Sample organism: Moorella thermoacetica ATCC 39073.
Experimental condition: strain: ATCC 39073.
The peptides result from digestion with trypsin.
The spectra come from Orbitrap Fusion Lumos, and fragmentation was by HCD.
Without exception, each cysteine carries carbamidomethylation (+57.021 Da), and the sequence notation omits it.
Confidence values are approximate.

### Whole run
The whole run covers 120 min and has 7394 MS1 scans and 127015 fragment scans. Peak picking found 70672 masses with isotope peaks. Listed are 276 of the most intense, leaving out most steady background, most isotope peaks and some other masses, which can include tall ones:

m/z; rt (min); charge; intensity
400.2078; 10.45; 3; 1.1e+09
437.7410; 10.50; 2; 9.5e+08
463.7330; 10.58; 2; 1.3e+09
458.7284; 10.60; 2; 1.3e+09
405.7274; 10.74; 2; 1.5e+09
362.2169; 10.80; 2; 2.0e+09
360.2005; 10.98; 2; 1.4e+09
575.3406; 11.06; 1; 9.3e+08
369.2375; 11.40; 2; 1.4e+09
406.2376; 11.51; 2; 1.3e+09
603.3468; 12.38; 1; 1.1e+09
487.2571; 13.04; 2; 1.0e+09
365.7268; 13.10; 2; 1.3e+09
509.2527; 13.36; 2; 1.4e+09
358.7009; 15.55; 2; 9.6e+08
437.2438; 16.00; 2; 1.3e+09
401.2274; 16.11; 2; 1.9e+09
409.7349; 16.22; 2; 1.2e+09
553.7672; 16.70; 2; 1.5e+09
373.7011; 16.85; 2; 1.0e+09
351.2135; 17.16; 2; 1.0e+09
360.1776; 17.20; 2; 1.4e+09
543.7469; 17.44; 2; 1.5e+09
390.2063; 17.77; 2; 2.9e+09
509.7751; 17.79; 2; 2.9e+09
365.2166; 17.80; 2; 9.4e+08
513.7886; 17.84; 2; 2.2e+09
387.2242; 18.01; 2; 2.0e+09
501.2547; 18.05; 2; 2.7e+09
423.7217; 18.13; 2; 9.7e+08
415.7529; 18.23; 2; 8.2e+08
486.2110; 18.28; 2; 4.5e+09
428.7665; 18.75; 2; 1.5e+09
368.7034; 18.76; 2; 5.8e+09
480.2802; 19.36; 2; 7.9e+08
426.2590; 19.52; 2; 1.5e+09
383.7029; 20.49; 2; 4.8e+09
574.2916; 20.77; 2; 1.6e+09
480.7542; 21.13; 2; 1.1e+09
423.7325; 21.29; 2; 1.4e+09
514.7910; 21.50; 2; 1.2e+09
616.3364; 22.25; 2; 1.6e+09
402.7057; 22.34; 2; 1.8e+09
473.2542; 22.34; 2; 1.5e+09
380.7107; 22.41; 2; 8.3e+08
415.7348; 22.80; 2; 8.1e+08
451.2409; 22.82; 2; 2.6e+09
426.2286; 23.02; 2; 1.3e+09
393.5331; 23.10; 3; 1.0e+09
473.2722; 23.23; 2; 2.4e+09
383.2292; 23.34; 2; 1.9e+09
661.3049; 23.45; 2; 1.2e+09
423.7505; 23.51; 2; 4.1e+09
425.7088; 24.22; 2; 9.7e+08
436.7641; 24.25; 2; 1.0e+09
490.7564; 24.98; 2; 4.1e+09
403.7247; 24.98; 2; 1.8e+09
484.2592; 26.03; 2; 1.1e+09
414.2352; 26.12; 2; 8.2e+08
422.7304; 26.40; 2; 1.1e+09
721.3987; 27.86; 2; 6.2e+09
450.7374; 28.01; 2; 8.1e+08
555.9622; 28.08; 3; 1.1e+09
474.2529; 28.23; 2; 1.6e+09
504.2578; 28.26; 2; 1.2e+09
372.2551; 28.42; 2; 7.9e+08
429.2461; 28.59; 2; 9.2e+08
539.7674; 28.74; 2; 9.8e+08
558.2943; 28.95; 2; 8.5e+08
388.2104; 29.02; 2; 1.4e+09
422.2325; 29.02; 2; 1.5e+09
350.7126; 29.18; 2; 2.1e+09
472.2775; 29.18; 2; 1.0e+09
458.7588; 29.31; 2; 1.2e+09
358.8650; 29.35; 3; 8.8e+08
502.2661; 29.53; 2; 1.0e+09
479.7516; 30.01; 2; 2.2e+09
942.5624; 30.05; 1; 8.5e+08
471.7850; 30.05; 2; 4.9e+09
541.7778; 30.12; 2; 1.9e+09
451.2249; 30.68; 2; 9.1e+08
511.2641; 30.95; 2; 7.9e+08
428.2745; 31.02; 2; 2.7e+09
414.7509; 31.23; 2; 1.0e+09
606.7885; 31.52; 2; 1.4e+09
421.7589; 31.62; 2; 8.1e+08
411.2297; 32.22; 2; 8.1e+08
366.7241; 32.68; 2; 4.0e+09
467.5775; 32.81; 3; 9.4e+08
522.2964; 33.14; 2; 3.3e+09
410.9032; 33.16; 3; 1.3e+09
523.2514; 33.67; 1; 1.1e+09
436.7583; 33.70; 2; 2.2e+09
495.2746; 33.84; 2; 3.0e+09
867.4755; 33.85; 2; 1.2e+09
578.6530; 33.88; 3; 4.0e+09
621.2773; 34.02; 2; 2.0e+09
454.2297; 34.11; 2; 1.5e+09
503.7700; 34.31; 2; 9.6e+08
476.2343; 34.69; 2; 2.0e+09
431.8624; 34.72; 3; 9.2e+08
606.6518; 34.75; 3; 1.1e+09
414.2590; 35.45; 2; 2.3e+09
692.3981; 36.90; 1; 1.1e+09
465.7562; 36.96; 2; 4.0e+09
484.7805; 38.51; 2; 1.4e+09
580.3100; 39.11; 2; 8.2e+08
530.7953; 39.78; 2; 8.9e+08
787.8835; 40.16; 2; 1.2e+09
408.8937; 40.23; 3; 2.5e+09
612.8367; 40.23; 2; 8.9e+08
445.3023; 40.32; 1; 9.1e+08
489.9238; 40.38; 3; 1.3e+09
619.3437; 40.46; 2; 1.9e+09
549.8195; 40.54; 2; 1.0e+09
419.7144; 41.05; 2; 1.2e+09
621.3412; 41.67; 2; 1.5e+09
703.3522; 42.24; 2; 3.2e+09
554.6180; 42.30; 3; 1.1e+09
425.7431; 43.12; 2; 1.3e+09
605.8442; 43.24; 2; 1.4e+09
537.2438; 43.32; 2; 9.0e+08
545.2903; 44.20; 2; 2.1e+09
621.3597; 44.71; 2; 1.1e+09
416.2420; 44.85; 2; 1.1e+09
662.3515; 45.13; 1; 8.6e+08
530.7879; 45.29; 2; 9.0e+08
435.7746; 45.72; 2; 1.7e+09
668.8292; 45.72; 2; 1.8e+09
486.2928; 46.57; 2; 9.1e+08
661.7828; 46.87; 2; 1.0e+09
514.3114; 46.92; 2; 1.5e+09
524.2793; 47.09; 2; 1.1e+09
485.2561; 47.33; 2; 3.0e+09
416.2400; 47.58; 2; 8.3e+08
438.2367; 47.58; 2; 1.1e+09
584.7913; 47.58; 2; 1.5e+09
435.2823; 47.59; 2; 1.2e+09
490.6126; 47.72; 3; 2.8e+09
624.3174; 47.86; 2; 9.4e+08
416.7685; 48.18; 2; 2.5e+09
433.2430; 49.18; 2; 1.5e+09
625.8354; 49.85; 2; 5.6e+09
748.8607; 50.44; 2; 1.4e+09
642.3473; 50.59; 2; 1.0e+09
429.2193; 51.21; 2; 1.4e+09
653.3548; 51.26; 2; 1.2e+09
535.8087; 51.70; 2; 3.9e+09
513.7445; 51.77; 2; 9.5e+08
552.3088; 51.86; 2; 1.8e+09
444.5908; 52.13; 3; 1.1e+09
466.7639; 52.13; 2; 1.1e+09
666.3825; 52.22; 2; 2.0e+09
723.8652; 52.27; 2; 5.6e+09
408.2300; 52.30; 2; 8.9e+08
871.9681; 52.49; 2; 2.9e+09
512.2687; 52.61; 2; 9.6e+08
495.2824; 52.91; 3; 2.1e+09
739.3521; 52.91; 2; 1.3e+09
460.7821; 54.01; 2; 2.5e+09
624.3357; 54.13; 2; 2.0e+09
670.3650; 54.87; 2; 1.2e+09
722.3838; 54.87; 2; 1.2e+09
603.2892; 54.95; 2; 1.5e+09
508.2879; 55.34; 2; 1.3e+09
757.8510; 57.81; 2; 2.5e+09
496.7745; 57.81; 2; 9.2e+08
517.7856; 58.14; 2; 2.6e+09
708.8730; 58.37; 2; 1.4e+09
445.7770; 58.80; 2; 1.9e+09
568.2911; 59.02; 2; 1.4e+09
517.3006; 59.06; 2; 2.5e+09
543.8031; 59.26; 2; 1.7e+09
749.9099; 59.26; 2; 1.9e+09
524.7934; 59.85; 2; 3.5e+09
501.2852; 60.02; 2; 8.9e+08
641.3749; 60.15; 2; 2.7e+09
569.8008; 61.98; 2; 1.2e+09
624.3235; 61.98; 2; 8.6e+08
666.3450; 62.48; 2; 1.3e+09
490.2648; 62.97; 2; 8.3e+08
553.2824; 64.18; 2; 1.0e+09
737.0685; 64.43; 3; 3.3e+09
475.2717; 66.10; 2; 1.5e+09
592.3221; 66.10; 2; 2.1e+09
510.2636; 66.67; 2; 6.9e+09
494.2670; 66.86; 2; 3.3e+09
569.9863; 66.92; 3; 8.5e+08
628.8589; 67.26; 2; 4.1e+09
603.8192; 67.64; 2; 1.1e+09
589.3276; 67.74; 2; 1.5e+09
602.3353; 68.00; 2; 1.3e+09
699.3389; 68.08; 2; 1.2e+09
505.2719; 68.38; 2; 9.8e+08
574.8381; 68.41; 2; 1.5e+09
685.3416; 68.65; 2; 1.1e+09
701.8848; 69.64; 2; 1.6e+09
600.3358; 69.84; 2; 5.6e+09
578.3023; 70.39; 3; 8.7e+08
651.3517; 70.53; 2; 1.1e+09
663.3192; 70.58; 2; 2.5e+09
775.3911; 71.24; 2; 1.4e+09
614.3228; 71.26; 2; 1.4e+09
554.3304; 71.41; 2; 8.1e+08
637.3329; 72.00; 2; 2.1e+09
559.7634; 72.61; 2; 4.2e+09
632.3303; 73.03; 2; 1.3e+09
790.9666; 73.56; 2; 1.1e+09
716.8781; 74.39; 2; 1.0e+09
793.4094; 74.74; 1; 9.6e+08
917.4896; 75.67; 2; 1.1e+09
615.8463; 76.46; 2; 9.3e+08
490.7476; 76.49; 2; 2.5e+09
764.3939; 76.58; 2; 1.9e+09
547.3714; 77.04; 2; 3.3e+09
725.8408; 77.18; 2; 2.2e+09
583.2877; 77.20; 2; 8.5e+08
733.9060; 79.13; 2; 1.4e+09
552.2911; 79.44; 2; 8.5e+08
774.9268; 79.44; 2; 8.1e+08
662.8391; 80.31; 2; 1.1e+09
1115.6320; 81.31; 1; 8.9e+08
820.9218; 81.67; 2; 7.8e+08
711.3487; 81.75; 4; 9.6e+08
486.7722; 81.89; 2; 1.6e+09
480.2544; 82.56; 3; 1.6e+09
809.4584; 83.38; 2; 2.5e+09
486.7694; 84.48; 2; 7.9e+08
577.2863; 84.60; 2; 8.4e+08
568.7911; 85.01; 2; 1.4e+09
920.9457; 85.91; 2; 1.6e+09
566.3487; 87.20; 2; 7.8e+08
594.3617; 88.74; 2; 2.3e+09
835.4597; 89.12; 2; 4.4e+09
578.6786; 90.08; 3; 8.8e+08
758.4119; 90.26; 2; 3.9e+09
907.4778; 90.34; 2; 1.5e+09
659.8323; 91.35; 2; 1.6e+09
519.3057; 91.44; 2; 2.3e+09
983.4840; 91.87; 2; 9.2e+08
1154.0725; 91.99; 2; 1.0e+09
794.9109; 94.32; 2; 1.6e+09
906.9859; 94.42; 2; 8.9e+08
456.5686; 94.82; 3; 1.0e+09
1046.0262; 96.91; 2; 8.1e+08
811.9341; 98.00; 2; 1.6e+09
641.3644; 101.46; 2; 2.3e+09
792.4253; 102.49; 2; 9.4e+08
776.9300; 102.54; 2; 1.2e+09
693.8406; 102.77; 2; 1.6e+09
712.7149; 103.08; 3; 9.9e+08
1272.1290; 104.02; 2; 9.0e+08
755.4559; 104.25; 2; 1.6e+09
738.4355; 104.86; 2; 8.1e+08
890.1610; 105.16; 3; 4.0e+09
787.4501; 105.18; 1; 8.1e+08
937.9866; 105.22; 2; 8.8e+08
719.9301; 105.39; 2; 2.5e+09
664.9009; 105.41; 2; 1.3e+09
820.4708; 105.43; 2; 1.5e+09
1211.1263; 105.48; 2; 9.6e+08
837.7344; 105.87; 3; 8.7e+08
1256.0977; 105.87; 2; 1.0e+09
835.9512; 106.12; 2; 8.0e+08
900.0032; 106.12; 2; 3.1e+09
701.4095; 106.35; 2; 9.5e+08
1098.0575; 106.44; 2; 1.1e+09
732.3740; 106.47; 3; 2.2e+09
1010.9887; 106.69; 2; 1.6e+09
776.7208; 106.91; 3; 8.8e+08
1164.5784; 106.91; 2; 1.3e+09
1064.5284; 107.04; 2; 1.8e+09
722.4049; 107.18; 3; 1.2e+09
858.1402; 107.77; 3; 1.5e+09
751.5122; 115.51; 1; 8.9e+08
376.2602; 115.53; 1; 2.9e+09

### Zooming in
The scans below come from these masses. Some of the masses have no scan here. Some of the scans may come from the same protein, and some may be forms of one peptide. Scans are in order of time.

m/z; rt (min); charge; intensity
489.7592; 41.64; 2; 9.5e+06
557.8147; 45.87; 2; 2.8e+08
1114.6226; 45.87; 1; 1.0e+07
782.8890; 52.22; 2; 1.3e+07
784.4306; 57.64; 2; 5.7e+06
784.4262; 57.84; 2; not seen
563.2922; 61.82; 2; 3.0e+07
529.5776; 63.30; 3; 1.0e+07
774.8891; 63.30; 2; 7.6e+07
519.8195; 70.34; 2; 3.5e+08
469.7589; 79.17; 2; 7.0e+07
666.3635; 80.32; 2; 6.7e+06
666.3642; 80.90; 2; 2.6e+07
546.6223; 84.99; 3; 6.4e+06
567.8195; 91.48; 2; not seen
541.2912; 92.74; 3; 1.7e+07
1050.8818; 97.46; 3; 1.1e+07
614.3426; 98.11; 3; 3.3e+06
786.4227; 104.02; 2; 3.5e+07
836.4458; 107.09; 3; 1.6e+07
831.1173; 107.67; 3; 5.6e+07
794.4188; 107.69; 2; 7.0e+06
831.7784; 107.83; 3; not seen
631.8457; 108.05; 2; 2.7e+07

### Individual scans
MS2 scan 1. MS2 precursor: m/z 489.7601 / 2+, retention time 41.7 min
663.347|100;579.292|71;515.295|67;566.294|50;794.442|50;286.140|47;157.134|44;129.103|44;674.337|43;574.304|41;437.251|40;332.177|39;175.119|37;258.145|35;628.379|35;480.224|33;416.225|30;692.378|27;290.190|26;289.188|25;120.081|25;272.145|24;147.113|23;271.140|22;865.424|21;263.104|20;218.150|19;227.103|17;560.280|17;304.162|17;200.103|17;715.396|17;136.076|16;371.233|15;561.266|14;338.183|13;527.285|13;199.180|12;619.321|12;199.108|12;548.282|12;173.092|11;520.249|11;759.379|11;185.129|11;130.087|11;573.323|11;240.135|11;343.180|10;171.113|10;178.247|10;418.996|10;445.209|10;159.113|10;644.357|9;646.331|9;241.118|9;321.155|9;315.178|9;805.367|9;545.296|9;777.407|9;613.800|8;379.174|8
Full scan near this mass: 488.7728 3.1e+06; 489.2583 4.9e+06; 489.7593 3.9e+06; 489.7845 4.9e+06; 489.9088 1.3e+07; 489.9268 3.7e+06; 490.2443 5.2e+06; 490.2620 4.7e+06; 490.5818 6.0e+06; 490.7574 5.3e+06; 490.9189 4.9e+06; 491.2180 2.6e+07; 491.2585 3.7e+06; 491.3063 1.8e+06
ID: IGSFPGAAMK (75%) / other (25%)
Fragment ions: 147.113 (y1); 574.304 (y6); 865.424 (y9); 171.113 (b2); 258.145 (b3); 129.103 (y1-H2O); 130.087 (y1-NH3); 240.135 (b3-H2O); 120.081 (immonium F)

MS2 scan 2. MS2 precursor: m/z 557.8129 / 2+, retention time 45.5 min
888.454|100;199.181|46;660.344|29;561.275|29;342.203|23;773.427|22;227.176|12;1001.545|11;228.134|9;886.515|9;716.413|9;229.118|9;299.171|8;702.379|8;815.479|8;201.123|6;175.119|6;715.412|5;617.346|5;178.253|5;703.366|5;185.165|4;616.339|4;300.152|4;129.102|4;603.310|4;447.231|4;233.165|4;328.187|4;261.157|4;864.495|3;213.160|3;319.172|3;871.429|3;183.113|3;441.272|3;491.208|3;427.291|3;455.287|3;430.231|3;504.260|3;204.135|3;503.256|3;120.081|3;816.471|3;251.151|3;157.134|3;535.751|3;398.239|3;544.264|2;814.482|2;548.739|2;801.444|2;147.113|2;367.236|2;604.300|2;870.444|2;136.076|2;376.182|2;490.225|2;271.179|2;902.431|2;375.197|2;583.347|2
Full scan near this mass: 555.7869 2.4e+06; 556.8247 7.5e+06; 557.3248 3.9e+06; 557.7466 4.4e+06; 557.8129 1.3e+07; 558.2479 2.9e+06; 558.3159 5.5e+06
ID: LIDLVNQSGR (99%)
Fragment ions: 175.119 (y1); 319.172 (y3); 447.231 (y4); 561.275 (y5); 660.344 (y6); 773.427 (y7); 888.454 (y8); 1001.545 (y9); 227.176 (b2); 342.203 (b3); 455.287 (b4); 870.444 (y8-H2O); 871.429 (y8-NH3); 199.181 (a2); 427.291 (a4); 185.165 (int. LV-CO); 201.123 (int. ID-CO); 213.160 (int. LV); 229.118 (int. ID); 328.187 (int. DLV); 441.272 (int. IDLV)
Probable co-eluting peptide: GAVAVVLAQER (2+), giving 228.134 (b3); 299.171 (b4); 398.239 (b5); 503.256 (y4); 616.339 (y5); 715.412 (y6); 814.482 (y7)

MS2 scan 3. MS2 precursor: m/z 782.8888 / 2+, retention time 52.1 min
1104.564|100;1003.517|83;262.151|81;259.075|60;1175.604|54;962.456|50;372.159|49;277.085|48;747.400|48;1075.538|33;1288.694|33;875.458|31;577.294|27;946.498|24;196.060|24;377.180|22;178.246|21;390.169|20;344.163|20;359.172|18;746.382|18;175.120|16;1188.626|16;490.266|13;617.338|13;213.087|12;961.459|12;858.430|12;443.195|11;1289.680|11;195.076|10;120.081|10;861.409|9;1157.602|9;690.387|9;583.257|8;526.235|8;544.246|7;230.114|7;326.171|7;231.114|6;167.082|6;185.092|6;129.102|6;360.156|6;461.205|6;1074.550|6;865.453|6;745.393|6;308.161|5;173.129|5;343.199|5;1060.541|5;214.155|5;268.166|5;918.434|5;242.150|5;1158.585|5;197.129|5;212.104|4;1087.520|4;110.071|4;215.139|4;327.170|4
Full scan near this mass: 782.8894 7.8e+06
ID: EM[+15.9949]LATGAQGLSLDSR (99%)
Fragment ions: 175.120 (y1); 262.151 (y2); 377.180 (y3); 490.266 (y4); 577.294 (y5); 747.400 (y7); 875.458 (y8); 946.498 (y9); 1003.517 (y10); 1104.564 (y11); 1175.604 (y12); 1288.694 (y13); 277.085 (b2); 390.169 (b3); 461.205 (b4); 359.172 (y3-H2O); 858.430 (y8-NH3); 1157.602 (y12-H2O); 1158.585 (y12-NH3); 213.087 (b2-CH4SO); 259.075 (b2-H2O); 326.171 (b3-CH4SO); 372.159 (b3-H2O); 443.195 (b4-H2O); 544.246 (b5-H2O); 212.104 (int. ATG-H2O); 230.114 (int. ATG); 343.199 (int. LATG)

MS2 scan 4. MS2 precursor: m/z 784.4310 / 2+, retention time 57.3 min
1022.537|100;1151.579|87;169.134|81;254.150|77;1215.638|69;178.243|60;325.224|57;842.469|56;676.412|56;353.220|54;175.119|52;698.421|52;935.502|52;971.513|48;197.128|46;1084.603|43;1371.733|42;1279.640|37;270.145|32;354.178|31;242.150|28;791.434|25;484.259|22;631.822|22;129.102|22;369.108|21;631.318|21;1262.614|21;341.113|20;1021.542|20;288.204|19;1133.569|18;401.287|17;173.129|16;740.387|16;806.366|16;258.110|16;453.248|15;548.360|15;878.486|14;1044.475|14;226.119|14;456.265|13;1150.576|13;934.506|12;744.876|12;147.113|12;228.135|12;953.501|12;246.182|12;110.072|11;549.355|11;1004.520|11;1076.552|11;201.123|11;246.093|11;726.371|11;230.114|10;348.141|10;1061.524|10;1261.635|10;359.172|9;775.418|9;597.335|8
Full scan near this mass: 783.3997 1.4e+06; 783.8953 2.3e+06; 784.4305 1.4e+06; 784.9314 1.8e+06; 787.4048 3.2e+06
ID: PVGVMLEGSPQQVVK (99%)
Fragment ions: 147.113 (y1); 246.182 (y2); 698.421 (y6); 842.469 (y8); 971.513 (y9); 1084.603 (y10); 1215.638 (y11); 1371.733 (y13); 197.128 (b2); 254.150 (b3); 353.220 (b4); 484.259 (b5); 597.335 (b6); 129.102 (y1-H2O); 953.501 (y9-H2O); 169.134 (a2); 325.224 (a4); 456.265 (a5); 775.418 (prec-H2O^2+); 354.178 (int. PQQ); 453.248 (int. PQQV)

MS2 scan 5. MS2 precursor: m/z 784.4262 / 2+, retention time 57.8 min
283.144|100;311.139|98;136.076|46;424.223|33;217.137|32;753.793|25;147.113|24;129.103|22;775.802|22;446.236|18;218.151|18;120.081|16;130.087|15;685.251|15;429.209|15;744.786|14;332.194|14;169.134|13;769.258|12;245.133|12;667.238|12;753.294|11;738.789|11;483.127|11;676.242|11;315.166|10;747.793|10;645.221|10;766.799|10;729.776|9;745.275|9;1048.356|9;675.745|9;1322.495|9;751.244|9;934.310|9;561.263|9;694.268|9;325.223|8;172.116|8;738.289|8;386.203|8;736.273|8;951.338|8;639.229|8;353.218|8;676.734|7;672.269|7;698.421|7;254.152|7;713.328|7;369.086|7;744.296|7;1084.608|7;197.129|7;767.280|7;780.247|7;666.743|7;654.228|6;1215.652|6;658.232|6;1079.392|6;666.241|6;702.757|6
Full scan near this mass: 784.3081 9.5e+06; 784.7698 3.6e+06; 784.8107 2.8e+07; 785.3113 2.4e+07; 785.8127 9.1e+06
Same precursor as scan 4. Shared peaks include scan 4's b2, b3, b4, y1, y6, y10 and y11.
ID: PVGVMLEGSPQQVVK (80%) / other (20%)
Fragment ions: 147.113 (y1); 698.421 (y6); 1084.608 (y10); 1215.652 (y11); 197.129 (b2); 254.152 (b3); 353.218 (b4); 129.103 (y1-H2O); 130.087 (y1-NH3); 169.134 (a2); 325.223 (a4)

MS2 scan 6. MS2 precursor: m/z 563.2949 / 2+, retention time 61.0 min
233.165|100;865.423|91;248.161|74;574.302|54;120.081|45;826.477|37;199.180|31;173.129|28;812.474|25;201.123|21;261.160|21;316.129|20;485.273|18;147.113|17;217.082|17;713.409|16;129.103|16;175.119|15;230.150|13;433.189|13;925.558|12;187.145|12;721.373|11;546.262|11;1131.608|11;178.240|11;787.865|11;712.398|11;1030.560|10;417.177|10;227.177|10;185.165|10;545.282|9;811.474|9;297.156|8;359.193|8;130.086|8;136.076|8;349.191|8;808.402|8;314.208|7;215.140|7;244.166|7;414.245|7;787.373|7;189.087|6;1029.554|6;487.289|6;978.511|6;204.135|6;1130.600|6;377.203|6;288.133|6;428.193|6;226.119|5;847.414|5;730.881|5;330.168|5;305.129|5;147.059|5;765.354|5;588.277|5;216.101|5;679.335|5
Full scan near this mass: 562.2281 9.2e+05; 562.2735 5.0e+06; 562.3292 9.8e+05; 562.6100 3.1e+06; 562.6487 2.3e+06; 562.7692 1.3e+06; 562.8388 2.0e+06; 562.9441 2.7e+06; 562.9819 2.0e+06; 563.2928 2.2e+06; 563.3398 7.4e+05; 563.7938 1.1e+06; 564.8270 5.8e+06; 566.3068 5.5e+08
ID: FIGSFPGAAMK (99%)
Fragment ions: 147.113 (y1); 349.191 (y3); 574.302 (y6); 721.373 (y7); 808.402 (y8); 865.423 (y9); 978.511 (y10); 261.160 (b2); 129.103 (y1-H2O); 130.086 (y1-NH3); 847.414 (y9-H2O); 233.165 (a2); 226.119 (int. PGA); 297.156 (int. PGAA); 428.193 (int. PGAAM); 120.081 (immonium F)

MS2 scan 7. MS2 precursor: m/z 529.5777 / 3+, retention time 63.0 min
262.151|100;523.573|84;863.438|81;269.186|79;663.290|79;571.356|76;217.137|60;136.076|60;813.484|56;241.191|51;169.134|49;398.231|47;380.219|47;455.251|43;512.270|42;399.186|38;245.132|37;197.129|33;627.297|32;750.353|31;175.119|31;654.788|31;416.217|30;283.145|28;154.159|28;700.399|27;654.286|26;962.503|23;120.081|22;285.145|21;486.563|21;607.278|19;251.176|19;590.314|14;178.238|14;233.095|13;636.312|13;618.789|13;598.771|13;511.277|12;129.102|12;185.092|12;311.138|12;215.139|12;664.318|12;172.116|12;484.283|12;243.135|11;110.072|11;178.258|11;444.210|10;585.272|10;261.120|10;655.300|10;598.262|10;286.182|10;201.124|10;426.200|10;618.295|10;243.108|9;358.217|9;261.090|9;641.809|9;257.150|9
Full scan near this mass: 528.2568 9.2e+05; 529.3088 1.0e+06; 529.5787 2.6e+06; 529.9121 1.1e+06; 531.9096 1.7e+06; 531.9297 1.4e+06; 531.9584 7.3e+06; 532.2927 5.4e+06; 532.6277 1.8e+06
ID: EMLATGAQGLSLDSR with a calcium ion in place of two protons (+37.947 Da); the site is not settled (30%) / other (70%)
Fragment ions: 175.119 (y1); 262.151 (y2); 607.278 (y12^2+); 486.563 (y14^3+); 261.090 (b2); 598.262 (y12-H2O^2+); 598.771 (y12-NH3^2+); 655.300 (y13-NH3^2+); 585.272 (b6-H2O); 233.095 (a2); 523.573 (prec-H2O^3+)

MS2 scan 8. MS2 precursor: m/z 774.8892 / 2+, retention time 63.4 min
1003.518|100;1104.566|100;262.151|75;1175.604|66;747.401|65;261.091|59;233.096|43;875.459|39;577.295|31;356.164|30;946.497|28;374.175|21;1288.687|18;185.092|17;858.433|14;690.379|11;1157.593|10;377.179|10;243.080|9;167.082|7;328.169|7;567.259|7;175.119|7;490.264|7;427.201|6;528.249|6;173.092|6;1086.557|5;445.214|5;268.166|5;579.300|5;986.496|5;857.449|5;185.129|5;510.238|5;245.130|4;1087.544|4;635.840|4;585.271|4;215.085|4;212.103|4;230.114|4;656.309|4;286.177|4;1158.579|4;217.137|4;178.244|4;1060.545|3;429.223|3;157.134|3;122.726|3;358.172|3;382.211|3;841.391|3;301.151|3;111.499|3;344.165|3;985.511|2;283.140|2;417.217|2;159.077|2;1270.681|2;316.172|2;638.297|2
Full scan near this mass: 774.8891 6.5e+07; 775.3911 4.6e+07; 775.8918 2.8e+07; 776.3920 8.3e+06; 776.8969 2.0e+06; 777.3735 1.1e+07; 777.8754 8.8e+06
Relative to scan 3, this peptide measures about 16.00 Da lighter. The peaks in common include scan 3's y5, y7, y8, y9, y10, y11, y12 and y13. Shifted by that mass: that scan's b2 to 261.091, b3 to 374.175, b4 to 445.214.
ID: EMLATGAQGLSLDSR (99%)
Fragment ions: 175.119 (y1); 262.151 (y2); 377.179 (y3); 490.264 (y4); 577.295 (y5); 690.379 (y6); 747.401 (y7); 875.459 (y8); 946.497 (y9); 1003.518 (y10); 1104.566 (y11); 1175.604 (y12); 1288.687 (y13); 261.091 (b2); 374.175 (b3); 445.214 (b4); 857.449 (y8-H2O); 858.433 (y8-NH3); 429.223 (y8-H2O^2+); 985.511 (y10-H2O); 986.496 (y10-NH3); 1086.557 (y11-H2O); 1087.544 (y11-NH3); 1157.593 (y12-H2O); 1158.579 (y12-NH3); 579.300 (y12-H2O^2+); 1270.681 (y13-H2O); 635.840 (y13-H2O^2+); 243.080 (b2-H2O); 356.164 (b3-H2O); 427.201 (b4-H2O); 528.249 (b5-H2O); 585.271 (b6-H2O); 656.309 (b7-H2O); 841.391 (b9-H2O); 233.096 (a2); 417.217 (a4); 157.134 (int. LA-CO); 159.077 (int. TG); 173.092 (int. AT); 185.129 (int. LA); 212.103 (int. ATG-H2O); 217.137 (int. ML-CO); 230.114 (int. ATG); 245.130 (int. ML); 268.166 (int. LAT-H2O); 286.177 (int. LAT); 301.151 (int. ATGA); 316.172 (int. MLA); 358.172 (int. TGAQ)

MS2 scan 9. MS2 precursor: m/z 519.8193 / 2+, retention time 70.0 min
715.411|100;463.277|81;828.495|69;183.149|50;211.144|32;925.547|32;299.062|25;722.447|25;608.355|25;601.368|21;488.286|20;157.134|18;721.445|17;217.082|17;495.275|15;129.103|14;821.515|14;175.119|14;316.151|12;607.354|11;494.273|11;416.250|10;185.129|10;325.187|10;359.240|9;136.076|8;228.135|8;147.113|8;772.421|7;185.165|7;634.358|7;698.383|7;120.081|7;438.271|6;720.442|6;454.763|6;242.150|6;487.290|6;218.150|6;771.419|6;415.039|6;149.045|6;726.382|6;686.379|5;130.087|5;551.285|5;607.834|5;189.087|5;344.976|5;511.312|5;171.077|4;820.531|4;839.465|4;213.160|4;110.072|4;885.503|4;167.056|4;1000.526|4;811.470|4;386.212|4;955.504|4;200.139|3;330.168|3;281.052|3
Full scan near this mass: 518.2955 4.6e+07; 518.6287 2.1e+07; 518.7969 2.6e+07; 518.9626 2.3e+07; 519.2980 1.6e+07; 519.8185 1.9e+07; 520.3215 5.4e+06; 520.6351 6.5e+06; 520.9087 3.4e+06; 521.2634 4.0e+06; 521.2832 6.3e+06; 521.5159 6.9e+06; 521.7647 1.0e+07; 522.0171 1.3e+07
ID: LPINLEAIR (99%)
Fragment ions: 175.119 (y1); 359.240 (y3); 488.286 (y4); 601.368 (y5); 715.411 (y6); 828.495 (y7); 925.547 (y8); 463.277 (y8^2+); 211.144 (b2); 438.271 (b4); 698.383 (y6-NH3); 811.470 (y7-NH3); 454.763 (y8-NH3^2+); 183.149 (a2); 511.312 (prec-NH3^2+); 200.139 (int. IN-CO); 228.135 (int. IN); 325.187 (int. PIN)
Probable co-eluting peptide: LAGVLTDIHFAPTAK (3+), giving 147.113 (y1); 185.129 (b2); 218.150 (y2); 242.150 (b3); 416.250 (y4); 487.290 (y5); 634.358 (y6); 771.419 (y7)

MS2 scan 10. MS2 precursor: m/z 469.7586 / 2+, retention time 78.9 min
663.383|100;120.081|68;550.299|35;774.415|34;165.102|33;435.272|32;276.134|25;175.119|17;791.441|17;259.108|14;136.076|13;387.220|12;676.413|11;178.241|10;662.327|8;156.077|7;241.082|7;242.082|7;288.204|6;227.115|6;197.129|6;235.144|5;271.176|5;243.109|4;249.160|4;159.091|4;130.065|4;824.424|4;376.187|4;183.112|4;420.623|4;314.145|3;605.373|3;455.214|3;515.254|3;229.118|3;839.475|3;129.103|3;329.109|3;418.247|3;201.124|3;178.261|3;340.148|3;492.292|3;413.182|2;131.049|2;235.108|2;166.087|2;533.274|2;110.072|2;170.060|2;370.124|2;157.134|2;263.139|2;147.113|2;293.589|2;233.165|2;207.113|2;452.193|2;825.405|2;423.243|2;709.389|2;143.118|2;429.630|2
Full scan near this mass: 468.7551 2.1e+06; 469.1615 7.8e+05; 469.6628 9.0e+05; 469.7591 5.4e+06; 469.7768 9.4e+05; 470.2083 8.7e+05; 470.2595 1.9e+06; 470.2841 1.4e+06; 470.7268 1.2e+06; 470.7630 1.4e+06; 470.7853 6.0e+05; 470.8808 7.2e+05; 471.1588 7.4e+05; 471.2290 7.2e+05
ID: FQIDFIR (99%)
Fragment ions: 175.119 (y1); 288.204 (y2); 435.272 (y3); 550.299 (y4); 663.383 (y5); 791.441 (y6); 276.134 (b2); 271.176 (y2-NH3); 418.247 (y3-NH3); 533.274 (y4-NH3); 774.415 (y6-NH3); 387.220 (y6-H2O^2+); 259.108 (b2-NH3); 201.124 (int. ID-CO); 229.118 (int. ID); 376.187 (int. IDF); 120.081 (immonium F)

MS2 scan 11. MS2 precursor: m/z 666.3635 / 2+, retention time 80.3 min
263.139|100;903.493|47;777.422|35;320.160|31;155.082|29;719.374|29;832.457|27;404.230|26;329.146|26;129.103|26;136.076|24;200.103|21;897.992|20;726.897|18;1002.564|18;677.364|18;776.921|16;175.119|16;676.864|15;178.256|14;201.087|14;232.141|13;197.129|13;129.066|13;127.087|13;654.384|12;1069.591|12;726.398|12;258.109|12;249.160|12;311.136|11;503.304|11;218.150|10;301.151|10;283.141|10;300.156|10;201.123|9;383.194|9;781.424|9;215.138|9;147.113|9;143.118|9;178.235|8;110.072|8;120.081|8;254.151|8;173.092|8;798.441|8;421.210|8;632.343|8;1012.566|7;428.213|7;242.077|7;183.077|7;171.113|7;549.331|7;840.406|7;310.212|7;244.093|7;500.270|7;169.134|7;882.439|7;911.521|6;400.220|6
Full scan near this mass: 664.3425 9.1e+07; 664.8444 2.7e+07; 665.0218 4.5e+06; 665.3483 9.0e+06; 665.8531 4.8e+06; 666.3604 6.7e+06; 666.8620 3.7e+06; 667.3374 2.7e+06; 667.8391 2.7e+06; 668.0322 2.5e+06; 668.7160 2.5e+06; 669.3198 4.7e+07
ID: TDKPVIGSLTGPF (80%) / other (20%)
Fragment ions: 263.139 (y2); 320.160 (y3); 421.210 (y4); 654.384 (b6); 798.441 (b8); 911.521 (b9); 1012.566 (b10); 1069.591 (b11); 310.212 (int. PVI); 120.081 (immonium F)

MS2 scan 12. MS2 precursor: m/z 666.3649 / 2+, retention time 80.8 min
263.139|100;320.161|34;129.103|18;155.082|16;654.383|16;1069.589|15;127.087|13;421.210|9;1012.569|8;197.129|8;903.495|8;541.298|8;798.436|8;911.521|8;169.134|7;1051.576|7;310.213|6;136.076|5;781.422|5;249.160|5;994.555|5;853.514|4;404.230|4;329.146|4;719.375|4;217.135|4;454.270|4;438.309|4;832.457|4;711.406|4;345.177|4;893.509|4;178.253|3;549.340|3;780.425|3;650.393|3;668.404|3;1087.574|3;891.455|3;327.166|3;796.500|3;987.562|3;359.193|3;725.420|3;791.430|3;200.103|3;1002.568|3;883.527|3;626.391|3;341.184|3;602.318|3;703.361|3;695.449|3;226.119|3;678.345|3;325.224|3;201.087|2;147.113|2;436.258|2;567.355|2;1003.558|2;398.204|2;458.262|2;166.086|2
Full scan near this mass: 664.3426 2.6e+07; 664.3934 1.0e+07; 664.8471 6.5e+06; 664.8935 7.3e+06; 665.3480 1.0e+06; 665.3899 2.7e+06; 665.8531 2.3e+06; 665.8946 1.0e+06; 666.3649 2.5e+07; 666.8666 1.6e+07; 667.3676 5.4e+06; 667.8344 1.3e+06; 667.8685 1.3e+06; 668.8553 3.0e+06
ID: TDKPVIGSLTGPF (99%)
Fragment ions: 166.086 (y1); 263.139 (y2); 320.161 (y3); 421.210 (y4); 678.345 (y7); 791.430 (y8); 345.177 (b3); 541.298 (b5); 654.383 (b6); 711.406 (b7); 798.436 (b8); 911.521 (b9); 1012.569 (b10); 1069.589 (b11); 327.166 (b3-H2O); 780.425 (b8-H2O); 893.509 (b9-H2O); 994.555 (b10-H2O); 1051.576 (b11-H2O); 626.391 (a6); 883.527 (a9); 127.087 (int. GP-CO); 155.082 (int. GP); 169.134 (int. PV-CO); 197.129 (int. PV); 310.213 (int. PVI); 325.224 (int. KPV); 341.184 (int. DKP); 359.193 (int. GSLT); 438.309 (int. KPVI); 454.270 (int. PVIGS)

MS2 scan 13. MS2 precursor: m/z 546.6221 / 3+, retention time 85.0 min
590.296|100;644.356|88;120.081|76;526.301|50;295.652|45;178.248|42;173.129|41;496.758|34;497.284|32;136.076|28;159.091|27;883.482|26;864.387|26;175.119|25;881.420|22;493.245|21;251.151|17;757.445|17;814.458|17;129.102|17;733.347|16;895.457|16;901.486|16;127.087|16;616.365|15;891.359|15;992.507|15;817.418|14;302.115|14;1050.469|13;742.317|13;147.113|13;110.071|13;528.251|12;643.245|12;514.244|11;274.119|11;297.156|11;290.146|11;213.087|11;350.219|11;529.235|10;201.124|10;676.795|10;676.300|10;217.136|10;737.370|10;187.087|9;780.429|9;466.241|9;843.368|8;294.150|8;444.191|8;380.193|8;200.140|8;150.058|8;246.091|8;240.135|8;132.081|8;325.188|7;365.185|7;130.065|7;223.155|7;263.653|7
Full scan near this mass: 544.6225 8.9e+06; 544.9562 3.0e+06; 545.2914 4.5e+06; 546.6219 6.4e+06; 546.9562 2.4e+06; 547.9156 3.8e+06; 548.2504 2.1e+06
ID: HLVFFIGSFPGAAM[+15.9949]K (99%)
Fragment ions: 147.113 (y1); 294.150 (y2); 365.185 (y3); 493.245 (y5); 590.296 (y6); 295.652 (y6^2+); 737.370 (y7); 881.420 (y9); 251.151 (b2); 350.219 (b3); 497.284 (b4); 644.356 (b5); 757.445 (b6); 814.458 (b7); 901.486 (b8); 129.102 (y1-H2O); 526.301 (y6-CH4SO); 263.653 (y6-CH4SO^2+); 817.418 (y9-CH4SO); 864.387 (y9-NH3); 883.482 (b8-H2O); 223.155 (a2); 616.365 (a5); 297.156 (int. PGAA); 444.191 (int. PGAAM[+15.9949]); 110.071 (immonium H); 120.081 (immonium F)

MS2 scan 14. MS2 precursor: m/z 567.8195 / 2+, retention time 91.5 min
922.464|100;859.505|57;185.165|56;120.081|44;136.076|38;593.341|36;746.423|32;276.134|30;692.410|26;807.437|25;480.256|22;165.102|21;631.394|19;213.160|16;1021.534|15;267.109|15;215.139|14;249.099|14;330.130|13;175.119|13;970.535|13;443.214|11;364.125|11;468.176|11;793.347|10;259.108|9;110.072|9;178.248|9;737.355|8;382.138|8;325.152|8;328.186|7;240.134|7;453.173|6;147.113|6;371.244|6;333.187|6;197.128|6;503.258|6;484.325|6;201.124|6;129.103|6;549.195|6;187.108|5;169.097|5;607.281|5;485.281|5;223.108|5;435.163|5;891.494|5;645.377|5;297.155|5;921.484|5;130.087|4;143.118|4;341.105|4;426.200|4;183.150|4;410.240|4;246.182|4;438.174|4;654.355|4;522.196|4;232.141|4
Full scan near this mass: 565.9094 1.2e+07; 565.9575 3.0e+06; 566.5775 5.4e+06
Compared with scan 10, the neutral mass is about 196.12 Da heavier. Shared peaks include scan 10's b2. Shifted by that mass: that scan's y1 to 371.244 (y3 here), y2 to 484.325 (y4 here), y3 to 631.394 (y5 here), y4 to 746.423 (y6 here), y5 to 859.505 (y7 here).
ID: FQIDFIRPV (99%)
Fragment ions: 215.139 (y2); 371.244 (y3); 484.325 (y4); 631.394 (y5); 746.423 (y6); 859.505 (y7); 276.134 (b2); 197.128 (y2-H2O); 970.535 (y8-NH3); 485.281 (y8-H2O^2+); 259.108 (b2-NH3); 120.081 (immonium F)

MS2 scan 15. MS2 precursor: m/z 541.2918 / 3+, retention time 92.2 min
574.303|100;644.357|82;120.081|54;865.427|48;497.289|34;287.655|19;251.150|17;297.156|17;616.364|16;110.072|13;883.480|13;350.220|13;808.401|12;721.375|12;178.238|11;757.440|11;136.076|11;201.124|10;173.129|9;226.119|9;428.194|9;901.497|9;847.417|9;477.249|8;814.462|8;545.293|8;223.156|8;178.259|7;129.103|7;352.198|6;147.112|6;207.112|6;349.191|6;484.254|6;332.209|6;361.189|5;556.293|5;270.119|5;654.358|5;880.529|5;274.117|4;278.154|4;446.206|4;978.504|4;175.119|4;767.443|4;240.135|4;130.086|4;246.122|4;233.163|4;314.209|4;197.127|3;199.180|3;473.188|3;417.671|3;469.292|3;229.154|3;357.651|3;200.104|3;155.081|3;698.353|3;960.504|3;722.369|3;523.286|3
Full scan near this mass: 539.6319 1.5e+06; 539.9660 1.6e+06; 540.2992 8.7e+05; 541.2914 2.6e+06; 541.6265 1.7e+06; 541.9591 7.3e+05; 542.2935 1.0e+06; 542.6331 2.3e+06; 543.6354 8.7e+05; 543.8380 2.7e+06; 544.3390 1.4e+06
Relative to scan 13, the neutral mass is about 15.99 Da lighter. Recurring here: that scan's b2, b3, b4, b5, b6, b7, b8 and y1. Shifted by that mass, divided by the ion's charge: that scan's y2 to 278.154, y3 to 349.191, y5 to 477.249, y6 to 574.303, y6^2+ to 287.655.
ID: HLVFFIGSFPGAAMK (99%)
Fragment ions: 147.112 (y1); 278.154 (y2); 349.191 (y3); 477.249 (y5); 574.303 (y6); 287.655 (y6^2+); 721.375 (y7); 361.189 (y7^2+); 808.401 (y8); 865.427 (y9); 978.504 (y10); 251.150 (b2); 350.220 (b3); 497.289 (b4); 644.357 (b5); 757.440 (b6); 814.462 (b7); 901.497 (b8); 129.103 (y1-H2O); 130.086 (y1-NH3); 847.417 (y9-H2O); 960.504 (y10-H2O); 332.209 (b3-H2O); 883.480 (b8-H2O); 223.156 (a2); 469.292 (a4); 616.364 (a5); 155.081 (int. PG); 200.104 (int. GAA); 226.119 (int. PGA); 297.156 (int. PGAA); 428.194 (int. PGAAM); 110.072 (immonium H); 120.081 (immonium F)

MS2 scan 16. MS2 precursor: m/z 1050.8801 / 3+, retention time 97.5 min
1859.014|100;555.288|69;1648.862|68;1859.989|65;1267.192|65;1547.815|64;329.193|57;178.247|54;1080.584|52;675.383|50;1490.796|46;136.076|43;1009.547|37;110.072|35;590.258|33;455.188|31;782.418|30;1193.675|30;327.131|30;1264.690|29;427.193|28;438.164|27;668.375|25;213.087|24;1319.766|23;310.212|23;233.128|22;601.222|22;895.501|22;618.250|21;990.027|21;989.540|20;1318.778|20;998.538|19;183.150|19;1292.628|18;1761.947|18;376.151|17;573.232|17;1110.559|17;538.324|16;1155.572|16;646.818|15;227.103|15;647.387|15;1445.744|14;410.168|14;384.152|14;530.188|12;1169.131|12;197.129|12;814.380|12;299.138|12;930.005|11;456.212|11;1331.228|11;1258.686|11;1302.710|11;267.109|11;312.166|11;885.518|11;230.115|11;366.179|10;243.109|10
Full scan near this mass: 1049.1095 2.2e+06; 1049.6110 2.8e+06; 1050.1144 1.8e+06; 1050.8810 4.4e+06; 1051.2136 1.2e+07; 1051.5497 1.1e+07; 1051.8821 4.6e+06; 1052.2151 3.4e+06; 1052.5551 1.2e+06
ID: YPDNGAPVLVEHPITGPEALANLNLPEPGR (99%)
Fragment ions: 329.193 (y3); 555.288 (y5); 668.375 (y6); 782.418 (y7); 895.501 (y8); 1009.547 (y9); 1080.584 (y10); 1193.675 (y11); 1264.690 (y12); 1490.796 (y14); 1547.815 (y15); 1648.862 (y16); 1761.947 (y17); 1859.014 (y18); 930.005 (y18^2+); 998.538 (y19^2+); 1169.131 (y22^2+); 1267.192 (y24^2+); 1302.710 (y25^2+); 1331.228 (y26^2+); 1445.744 (y28^2+); 376.151 (b3); 618.250 (b6); 814.380 (b8); 1155.572 (b11); 1292.628 (b12); 646.818 (b12^2+); 312.166 (y3-NH3); 989.540 (y19-H2O^2+); 990.027 (y19-NH3^2+); 1258.686 (y24-NH3^2+); 243.109 (b2-H2O); 530.188 (b5-NH3); 601.222 (b6-NH3); 233.128 (a2); 590.258 (a6); 197.129 (int. PV); 213.087 (int. PD); 227.103 (int. PE); 267.109 (int. EH); 310.212 (int. PVL); 327.131 (int. PDN); 366.179 (int. VEH); 384.152 (int. PDNG); 455.188 (int. PDNGA); 538.324 (int. PVLVE); 675.383 (int. PVLVEH); 110.072 (immonium H); 136.076 (immonium Y)

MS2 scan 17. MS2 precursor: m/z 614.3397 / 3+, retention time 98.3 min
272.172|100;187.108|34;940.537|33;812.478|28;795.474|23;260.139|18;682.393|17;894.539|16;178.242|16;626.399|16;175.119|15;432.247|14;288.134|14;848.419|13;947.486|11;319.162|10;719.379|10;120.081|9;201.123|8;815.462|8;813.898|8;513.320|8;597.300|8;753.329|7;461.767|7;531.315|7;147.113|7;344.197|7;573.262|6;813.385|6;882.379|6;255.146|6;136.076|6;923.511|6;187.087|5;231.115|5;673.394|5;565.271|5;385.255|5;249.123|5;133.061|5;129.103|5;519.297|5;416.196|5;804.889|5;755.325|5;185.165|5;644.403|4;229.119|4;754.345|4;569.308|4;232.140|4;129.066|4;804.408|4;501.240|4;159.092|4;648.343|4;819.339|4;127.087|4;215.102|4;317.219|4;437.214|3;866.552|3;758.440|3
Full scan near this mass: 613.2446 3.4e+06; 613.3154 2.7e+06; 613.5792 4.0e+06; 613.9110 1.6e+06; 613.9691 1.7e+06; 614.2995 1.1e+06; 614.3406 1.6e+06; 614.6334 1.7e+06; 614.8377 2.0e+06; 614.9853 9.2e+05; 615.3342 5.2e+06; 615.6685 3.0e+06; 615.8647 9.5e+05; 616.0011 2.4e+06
ID: IRPVTDLVVEAEAMGLK (90%)
Fragment ions: 147.113 (y1); 317.219 (y3); 519.297 (y5); 648.343 (y6); 719.379 (y7); 848.419 (y8); 947.486 (y9); 682.393 (b6); 795.474 (b7); 894.539 (b8); 129.103 (y1-H2O); 416.196 (y8-NH3^2+); 127.087 (b2-NH3^2+); 175.119 (b3-H2O^2+); 866.552 (a8)

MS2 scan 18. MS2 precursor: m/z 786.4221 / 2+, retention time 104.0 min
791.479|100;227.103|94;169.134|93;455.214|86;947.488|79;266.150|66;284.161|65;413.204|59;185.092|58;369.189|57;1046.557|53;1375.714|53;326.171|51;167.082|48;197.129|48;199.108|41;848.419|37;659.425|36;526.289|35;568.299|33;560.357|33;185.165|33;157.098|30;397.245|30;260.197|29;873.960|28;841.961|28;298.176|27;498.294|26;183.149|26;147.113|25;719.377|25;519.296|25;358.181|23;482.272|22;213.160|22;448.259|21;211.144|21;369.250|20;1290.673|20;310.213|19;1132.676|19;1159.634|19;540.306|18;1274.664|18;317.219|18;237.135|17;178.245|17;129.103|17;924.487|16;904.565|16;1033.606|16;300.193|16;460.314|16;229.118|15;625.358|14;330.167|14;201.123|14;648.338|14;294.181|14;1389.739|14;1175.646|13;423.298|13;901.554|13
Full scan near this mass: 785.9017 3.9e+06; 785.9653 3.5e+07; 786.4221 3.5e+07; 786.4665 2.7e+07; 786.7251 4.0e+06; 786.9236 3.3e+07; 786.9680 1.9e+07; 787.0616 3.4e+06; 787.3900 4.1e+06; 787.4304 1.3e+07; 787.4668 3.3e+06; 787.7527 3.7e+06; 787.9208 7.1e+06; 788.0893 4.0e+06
Compared with scan 17, this peptide measures about 269.17 Da lighter. Shared peaks include that scan's y1, y3, y5, y6, y7, y8 and y9. Shifted by that mass: that scan's b8 to 625.358 (b6 here).
ID: PVTDLVVEAEAMGLK (99%)
Fragment ions: 147.113 (y1); 260.197 (y2); 317.219 (y3); 448.259 (y4); 519.296 (y5); 648.338 (y6); 719.377 (y7); 848.419 (y8); 947.488 (y9); 1046.557 (y10); 1159.634 (y11); 1274.664 (y12); 1375.714 (y13); 197.129 (b2); 298.176 (b3); 413.204 (b4); 526.289 (b5); 625.358 (b6); 129.103 (y1-H2O); 300.193 (y3-NH3); 169.134 (a2); 498.294 (a5); 330.167 (int. TDL)

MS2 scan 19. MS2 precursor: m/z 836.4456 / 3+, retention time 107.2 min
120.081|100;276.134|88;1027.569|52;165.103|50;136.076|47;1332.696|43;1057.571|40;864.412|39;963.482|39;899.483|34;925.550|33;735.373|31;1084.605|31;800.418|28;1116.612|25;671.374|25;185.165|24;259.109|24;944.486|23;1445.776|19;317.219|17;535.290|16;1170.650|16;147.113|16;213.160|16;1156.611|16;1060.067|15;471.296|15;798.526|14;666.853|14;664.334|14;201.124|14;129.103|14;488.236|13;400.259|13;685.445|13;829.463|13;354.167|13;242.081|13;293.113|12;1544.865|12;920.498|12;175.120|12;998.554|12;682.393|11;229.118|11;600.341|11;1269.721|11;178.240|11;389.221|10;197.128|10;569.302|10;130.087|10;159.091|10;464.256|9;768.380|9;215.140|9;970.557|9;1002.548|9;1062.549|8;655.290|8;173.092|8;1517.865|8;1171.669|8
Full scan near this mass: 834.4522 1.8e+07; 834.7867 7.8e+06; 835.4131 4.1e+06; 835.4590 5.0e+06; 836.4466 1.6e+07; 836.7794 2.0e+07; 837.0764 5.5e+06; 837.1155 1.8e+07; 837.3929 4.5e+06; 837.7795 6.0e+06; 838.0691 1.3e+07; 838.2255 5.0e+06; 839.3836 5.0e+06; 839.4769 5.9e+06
ID: FQIDFIRPVTDLVVEAEAM[+15.9949]GLK (99%)
Fragment ions: 147.113 (y1); 317.219 (y3); 464.256 (y4); 535.290 (y5); 664.334 (y6); 735.373 (y7); 864.412 (y8); 963.482 (y9); 1062.549 (y10); 1002.548 (y18^2+); 1060.067 (y19^2+); 276.134 (b2); 389.221 (b3); 920.498 (b7); 1116.612 (b9); 1332.696 (b11); 666.853 (b11^2+); 1445.776 (b12); 1544.865 (b13); 129.103 (y1-H2O); 130.087 (y1-NH3); 400.259 (y4-CH4SO); 471.296 (y5-CH4SO); 671.374 (y7-CH4SO); 800.418 (y8-CH4SO); 899.483 (y9-CH4SO); 998.554 (y10-CH4SO); 259.109 (b2-NH3); 600.341 (b10-H2O^2+); 185.165 (int. LV-CO); 197.128 (int. PV); 201.124 (int. VT); 213.160 (int. LV); 229.118 (int. ID); 120.081 (immonium F)

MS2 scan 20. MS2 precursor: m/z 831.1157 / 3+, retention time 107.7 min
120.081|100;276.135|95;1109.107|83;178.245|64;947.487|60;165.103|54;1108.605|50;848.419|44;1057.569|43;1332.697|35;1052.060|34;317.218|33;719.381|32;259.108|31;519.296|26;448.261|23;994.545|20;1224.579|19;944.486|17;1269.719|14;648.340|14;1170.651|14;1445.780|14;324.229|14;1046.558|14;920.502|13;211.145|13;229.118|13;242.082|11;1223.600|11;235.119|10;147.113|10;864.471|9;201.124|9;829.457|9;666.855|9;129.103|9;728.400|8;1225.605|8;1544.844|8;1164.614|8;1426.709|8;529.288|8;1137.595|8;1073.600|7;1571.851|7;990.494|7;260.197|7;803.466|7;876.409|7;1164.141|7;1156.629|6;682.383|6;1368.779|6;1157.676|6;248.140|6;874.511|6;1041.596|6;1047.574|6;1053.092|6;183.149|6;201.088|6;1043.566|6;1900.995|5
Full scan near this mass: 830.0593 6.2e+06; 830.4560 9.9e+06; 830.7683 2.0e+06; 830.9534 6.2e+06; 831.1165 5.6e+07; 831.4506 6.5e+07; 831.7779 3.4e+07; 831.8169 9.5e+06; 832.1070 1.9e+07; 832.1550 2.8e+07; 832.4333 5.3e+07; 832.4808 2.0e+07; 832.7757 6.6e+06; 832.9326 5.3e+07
Against scan 19, this peptide measures about 15.99 Da lighter. Recurring here: that scan's b2, b7, b11, b11^2+, b12, b13, y1 and y3. Shifted by that mass: that scan's y4 to 448.261, y5 to 519.296, y6 to 648.340, y7 to 719.381, y8 to 848.419.
ID: FQIDFIRPVTDLVVEAEAMGLK (99%)
Fragment ions: 147.113 (y1); 260.197 (y2); 317.218 (y3); 448.261 (y4); 519.296 (y5); 648.340 (y6); 719.381 (y7); 848.419 (y8); 947.487 (y9); 1046.558 (y10); 1571.851 (y15); 864.471 (y16^2+); 994.545 (y18^2+); 1052.060 (y19^2+); 1108.605 (y20^2+); 276.135 (b2); 920.502 (b7); 1332.697 (b11); 666.855 (b11^2+); 1445.780 (b12); 1544.844 (b13); 129.103 (y1-H2O); 259.108 (b2-NH3); 1164.614 (b21-NH3^2+); 248.140 (a2); 201.088 (int. EA); 201.124 (int. VT); 229.118 (int. ID); 120.081 (immonium F); 1109.107 (y20^2+ 13C)

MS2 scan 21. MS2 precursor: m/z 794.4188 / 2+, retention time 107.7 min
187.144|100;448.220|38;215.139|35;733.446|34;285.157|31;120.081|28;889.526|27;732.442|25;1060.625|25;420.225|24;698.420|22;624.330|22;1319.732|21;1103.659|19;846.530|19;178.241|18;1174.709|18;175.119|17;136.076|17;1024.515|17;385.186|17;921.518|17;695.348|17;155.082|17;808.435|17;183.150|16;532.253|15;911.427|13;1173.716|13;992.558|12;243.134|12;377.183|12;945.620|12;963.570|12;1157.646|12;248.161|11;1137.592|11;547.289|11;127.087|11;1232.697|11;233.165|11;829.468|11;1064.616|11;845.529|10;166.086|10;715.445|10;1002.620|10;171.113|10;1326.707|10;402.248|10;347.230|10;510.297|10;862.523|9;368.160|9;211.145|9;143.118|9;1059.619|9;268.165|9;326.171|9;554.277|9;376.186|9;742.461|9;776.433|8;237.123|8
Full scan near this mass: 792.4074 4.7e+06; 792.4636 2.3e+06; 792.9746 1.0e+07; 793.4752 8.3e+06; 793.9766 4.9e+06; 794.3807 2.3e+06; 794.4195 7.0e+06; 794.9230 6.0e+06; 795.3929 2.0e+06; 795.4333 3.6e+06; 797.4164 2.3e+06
ID: TITDPEFLHALLAF (30%) / other (70%)
Fragment ions: 166.086 (y1); 237.123 (y2); 1157.646 (y10); 215.139 (b2); 554.277 (b10-H2O^2+); 187.144 (a2); 120.081 (immonium F)

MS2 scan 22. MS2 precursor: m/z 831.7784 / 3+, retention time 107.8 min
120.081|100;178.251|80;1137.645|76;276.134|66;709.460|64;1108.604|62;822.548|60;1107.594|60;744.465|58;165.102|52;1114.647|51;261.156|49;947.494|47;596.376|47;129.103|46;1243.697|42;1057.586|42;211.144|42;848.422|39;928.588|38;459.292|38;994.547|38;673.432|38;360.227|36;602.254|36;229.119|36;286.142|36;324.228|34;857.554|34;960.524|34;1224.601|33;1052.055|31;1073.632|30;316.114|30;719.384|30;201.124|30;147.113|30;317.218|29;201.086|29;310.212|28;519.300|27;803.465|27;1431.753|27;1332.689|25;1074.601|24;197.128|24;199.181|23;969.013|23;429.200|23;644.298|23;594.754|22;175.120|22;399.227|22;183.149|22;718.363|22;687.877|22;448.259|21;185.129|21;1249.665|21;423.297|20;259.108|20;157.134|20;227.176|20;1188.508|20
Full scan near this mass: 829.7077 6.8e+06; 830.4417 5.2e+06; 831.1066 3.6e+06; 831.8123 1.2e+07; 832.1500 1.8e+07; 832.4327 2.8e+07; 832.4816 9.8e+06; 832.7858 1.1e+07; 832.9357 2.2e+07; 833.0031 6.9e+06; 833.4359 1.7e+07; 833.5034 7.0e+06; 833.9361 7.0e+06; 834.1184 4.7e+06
ID: FQIDFIRPVTDLVVEAEAMGLK isolated at M+2 (90%)
Fragment ions: 147.113 (y1); 317.218 (y3); 448.259 (y4); 519.300 (y5); 719.384 (y7); 848.422 (y8); 947.494 (y9); 994.547 (y18^2+); 1052.055 (y19^2+); 1108.604 (y20^2+); 276.134 (b2); 1332.689 (b11); 129.103 (y1-H2O); 259.108 (b2-NH3); 399.227 (int. VVEA); 429.200 (int. VEAE); 120.081 (immonium F)

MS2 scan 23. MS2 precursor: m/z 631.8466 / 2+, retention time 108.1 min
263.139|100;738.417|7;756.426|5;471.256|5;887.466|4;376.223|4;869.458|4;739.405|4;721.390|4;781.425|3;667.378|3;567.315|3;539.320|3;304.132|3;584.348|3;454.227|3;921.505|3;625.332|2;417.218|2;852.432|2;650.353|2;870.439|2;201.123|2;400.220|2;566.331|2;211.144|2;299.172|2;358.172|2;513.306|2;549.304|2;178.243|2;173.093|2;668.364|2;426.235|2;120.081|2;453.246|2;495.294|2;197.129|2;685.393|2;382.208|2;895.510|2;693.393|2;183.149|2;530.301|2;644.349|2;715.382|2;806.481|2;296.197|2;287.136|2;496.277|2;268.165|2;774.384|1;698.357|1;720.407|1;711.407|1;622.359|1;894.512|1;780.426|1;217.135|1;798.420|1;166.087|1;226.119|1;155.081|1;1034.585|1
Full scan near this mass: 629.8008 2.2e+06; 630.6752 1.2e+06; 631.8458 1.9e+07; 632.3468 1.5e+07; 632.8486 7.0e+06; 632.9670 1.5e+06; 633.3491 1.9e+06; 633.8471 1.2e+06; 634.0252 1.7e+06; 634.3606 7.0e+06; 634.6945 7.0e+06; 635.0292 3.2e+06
ID: ATANLLTAMLPF (99%)
Fragment ions: 166.087 (y1); 263.139 (y2); 376.223 (y3); 173.093 (b2); 358.172 (b4); 471.256 (b5); 685.393 (b7); 756.426 (b8); 887.466 (b9); 155.081 (b2-H2O); 226.119 (b3-H2O); 453.246 (b5-H2O); 454.227 (b5-NH3); 566.331 (b6-H2O); 567.315 (b6-NH3); 667.378 (b7-H2O); 668.364 (b7-NH3); 738.417 (b8-H2O); 739.405 (b8-NH3); 869.458 (b9-H2O); 870.439 (b9-NH3); 183.149 (int. LP-CO); 211.144 (int. LP); 287.136 (int. TAN); 299.172 (int. ANL); 304.132 (int. TAM); 400.220 (int. TANL); 417.218 (int. LTAM); 120.081 (immonium F)

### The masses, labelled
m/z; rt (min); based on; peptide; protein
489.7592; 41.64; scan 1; IGSFPGAAMK (uncertain); Cobalamin B12-binding protein (Q2RII2), if the peptide is right
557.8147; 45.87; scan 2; LIDLVNQSGR; Cobalamin B12-binding protein (Q2RII2)
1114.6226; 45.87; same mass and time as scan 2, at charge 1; LIDLVNQSGR; Cobalamin B12-binding protein (Q2RII2)
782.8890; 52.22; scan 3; EM[+15.9949]LATGAQGLSLDSR; Cobalamin B12-binding protein (Q2RII2)
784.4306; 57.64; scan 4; PVGVMLEGSPQQVVK; Cobalamin B12-binding protein (Q2RII2)
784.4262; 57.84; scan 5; PVGVMLEGSPQQVVK (uncertain); Cobalamin B12-binding protein (Q2RII2), if the peptide is right
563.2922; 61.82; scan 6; FIGSFPGAAMK; Cobalamin B12-binding protein (Q2RII2)
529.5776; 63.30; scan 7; EMLATGAQGLSLDSR, carrying a calcium ion in place of two protons (+37.947 Da) at an undetermined site (only a guess); Cobalamin B12-binding protein (Q2RII2), if the peptide is right
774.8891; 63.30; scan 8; EMLATGAQGLSLDSR; Cobalamin B12-binding protein (Q2RII2)
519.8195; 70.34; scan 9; LPINLEAIR; Cobalamin B12-binding protein (Q2RII2)
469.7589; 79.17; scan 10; FQIDFIR; Cobalamin B12-binding protein (Q2RII2)
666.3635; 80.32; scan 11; TDKPVIGSLTGPF (uncertain); Cobalamin B12-binding protein (Q2RII2), if the peptide is right
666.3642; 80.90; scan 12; TDKPVIGSLTGPF; Cobalamin B12-binding protein (Q2RII2)
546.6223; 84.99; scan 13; HLVFFIGSFPGAAM[+15.9949]K; Cobalamin B12-binding protein (Q2RII2)
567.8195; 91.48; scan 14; FQIDFIRPV; Cobalamin B12-binding protein (Q2RII2)
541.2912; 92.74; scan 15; HLVFFIGSFPGAAMK; Cobalamin B12-binding protein (Q2RII2)
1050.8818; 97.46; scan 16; YPDNGAPVLVEHPITGPEALANLNLPEPGR; Cobalamin B12-binding protein (Q2RII2)
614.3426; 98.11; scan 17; IRPVTDLVVEAEAMGLK; Cobalamin B12-binding protein (Q2RII2)
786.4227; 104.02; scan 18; PVTDLVVEAEAMGLK; Cobalamin B12-binding protein (Q2RII2)
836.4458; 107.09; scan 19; FQIDFIRPVTDLVVEAEAM[+15.9949]GLK; Cobalamin B12-binding protein (Q2RII2)
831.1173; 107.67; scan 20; FQIDFIRPVTDLVVEAEAMGLK; Cobalamin B12-binding protein (Q2RII2)
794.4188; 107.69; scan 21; TITDPEFLHALLAF (only a guess); Cobalamin B12-binding protein (Q2RII2), if the peptide is right
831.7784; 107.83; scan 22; FQIDFIRPVTDLVVEAEAMGLK isolated at M+2; Cobalamin B12-binding protein (Q2RII2)
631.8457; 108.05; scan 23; ATANLLTAMLPF; Cobalamin B12-binding protein (Q2RII2)

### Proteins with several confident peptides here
- Scans 2, 3, 4, 6, 8, 9, 10, 12, 13, 14, 15, 16, 17, 18, 19, 20, 22 and 23: 14 peptides of Cobalamin B12-binding protein (Moth_1447, Q2RII2). These scans cover residues 3-27, 52-73, 76-105, 109-117, 123-135, 232-246 and 268-294 of its 556 residues. Scans 1, 5, 7, 11 and 21 may belong here too.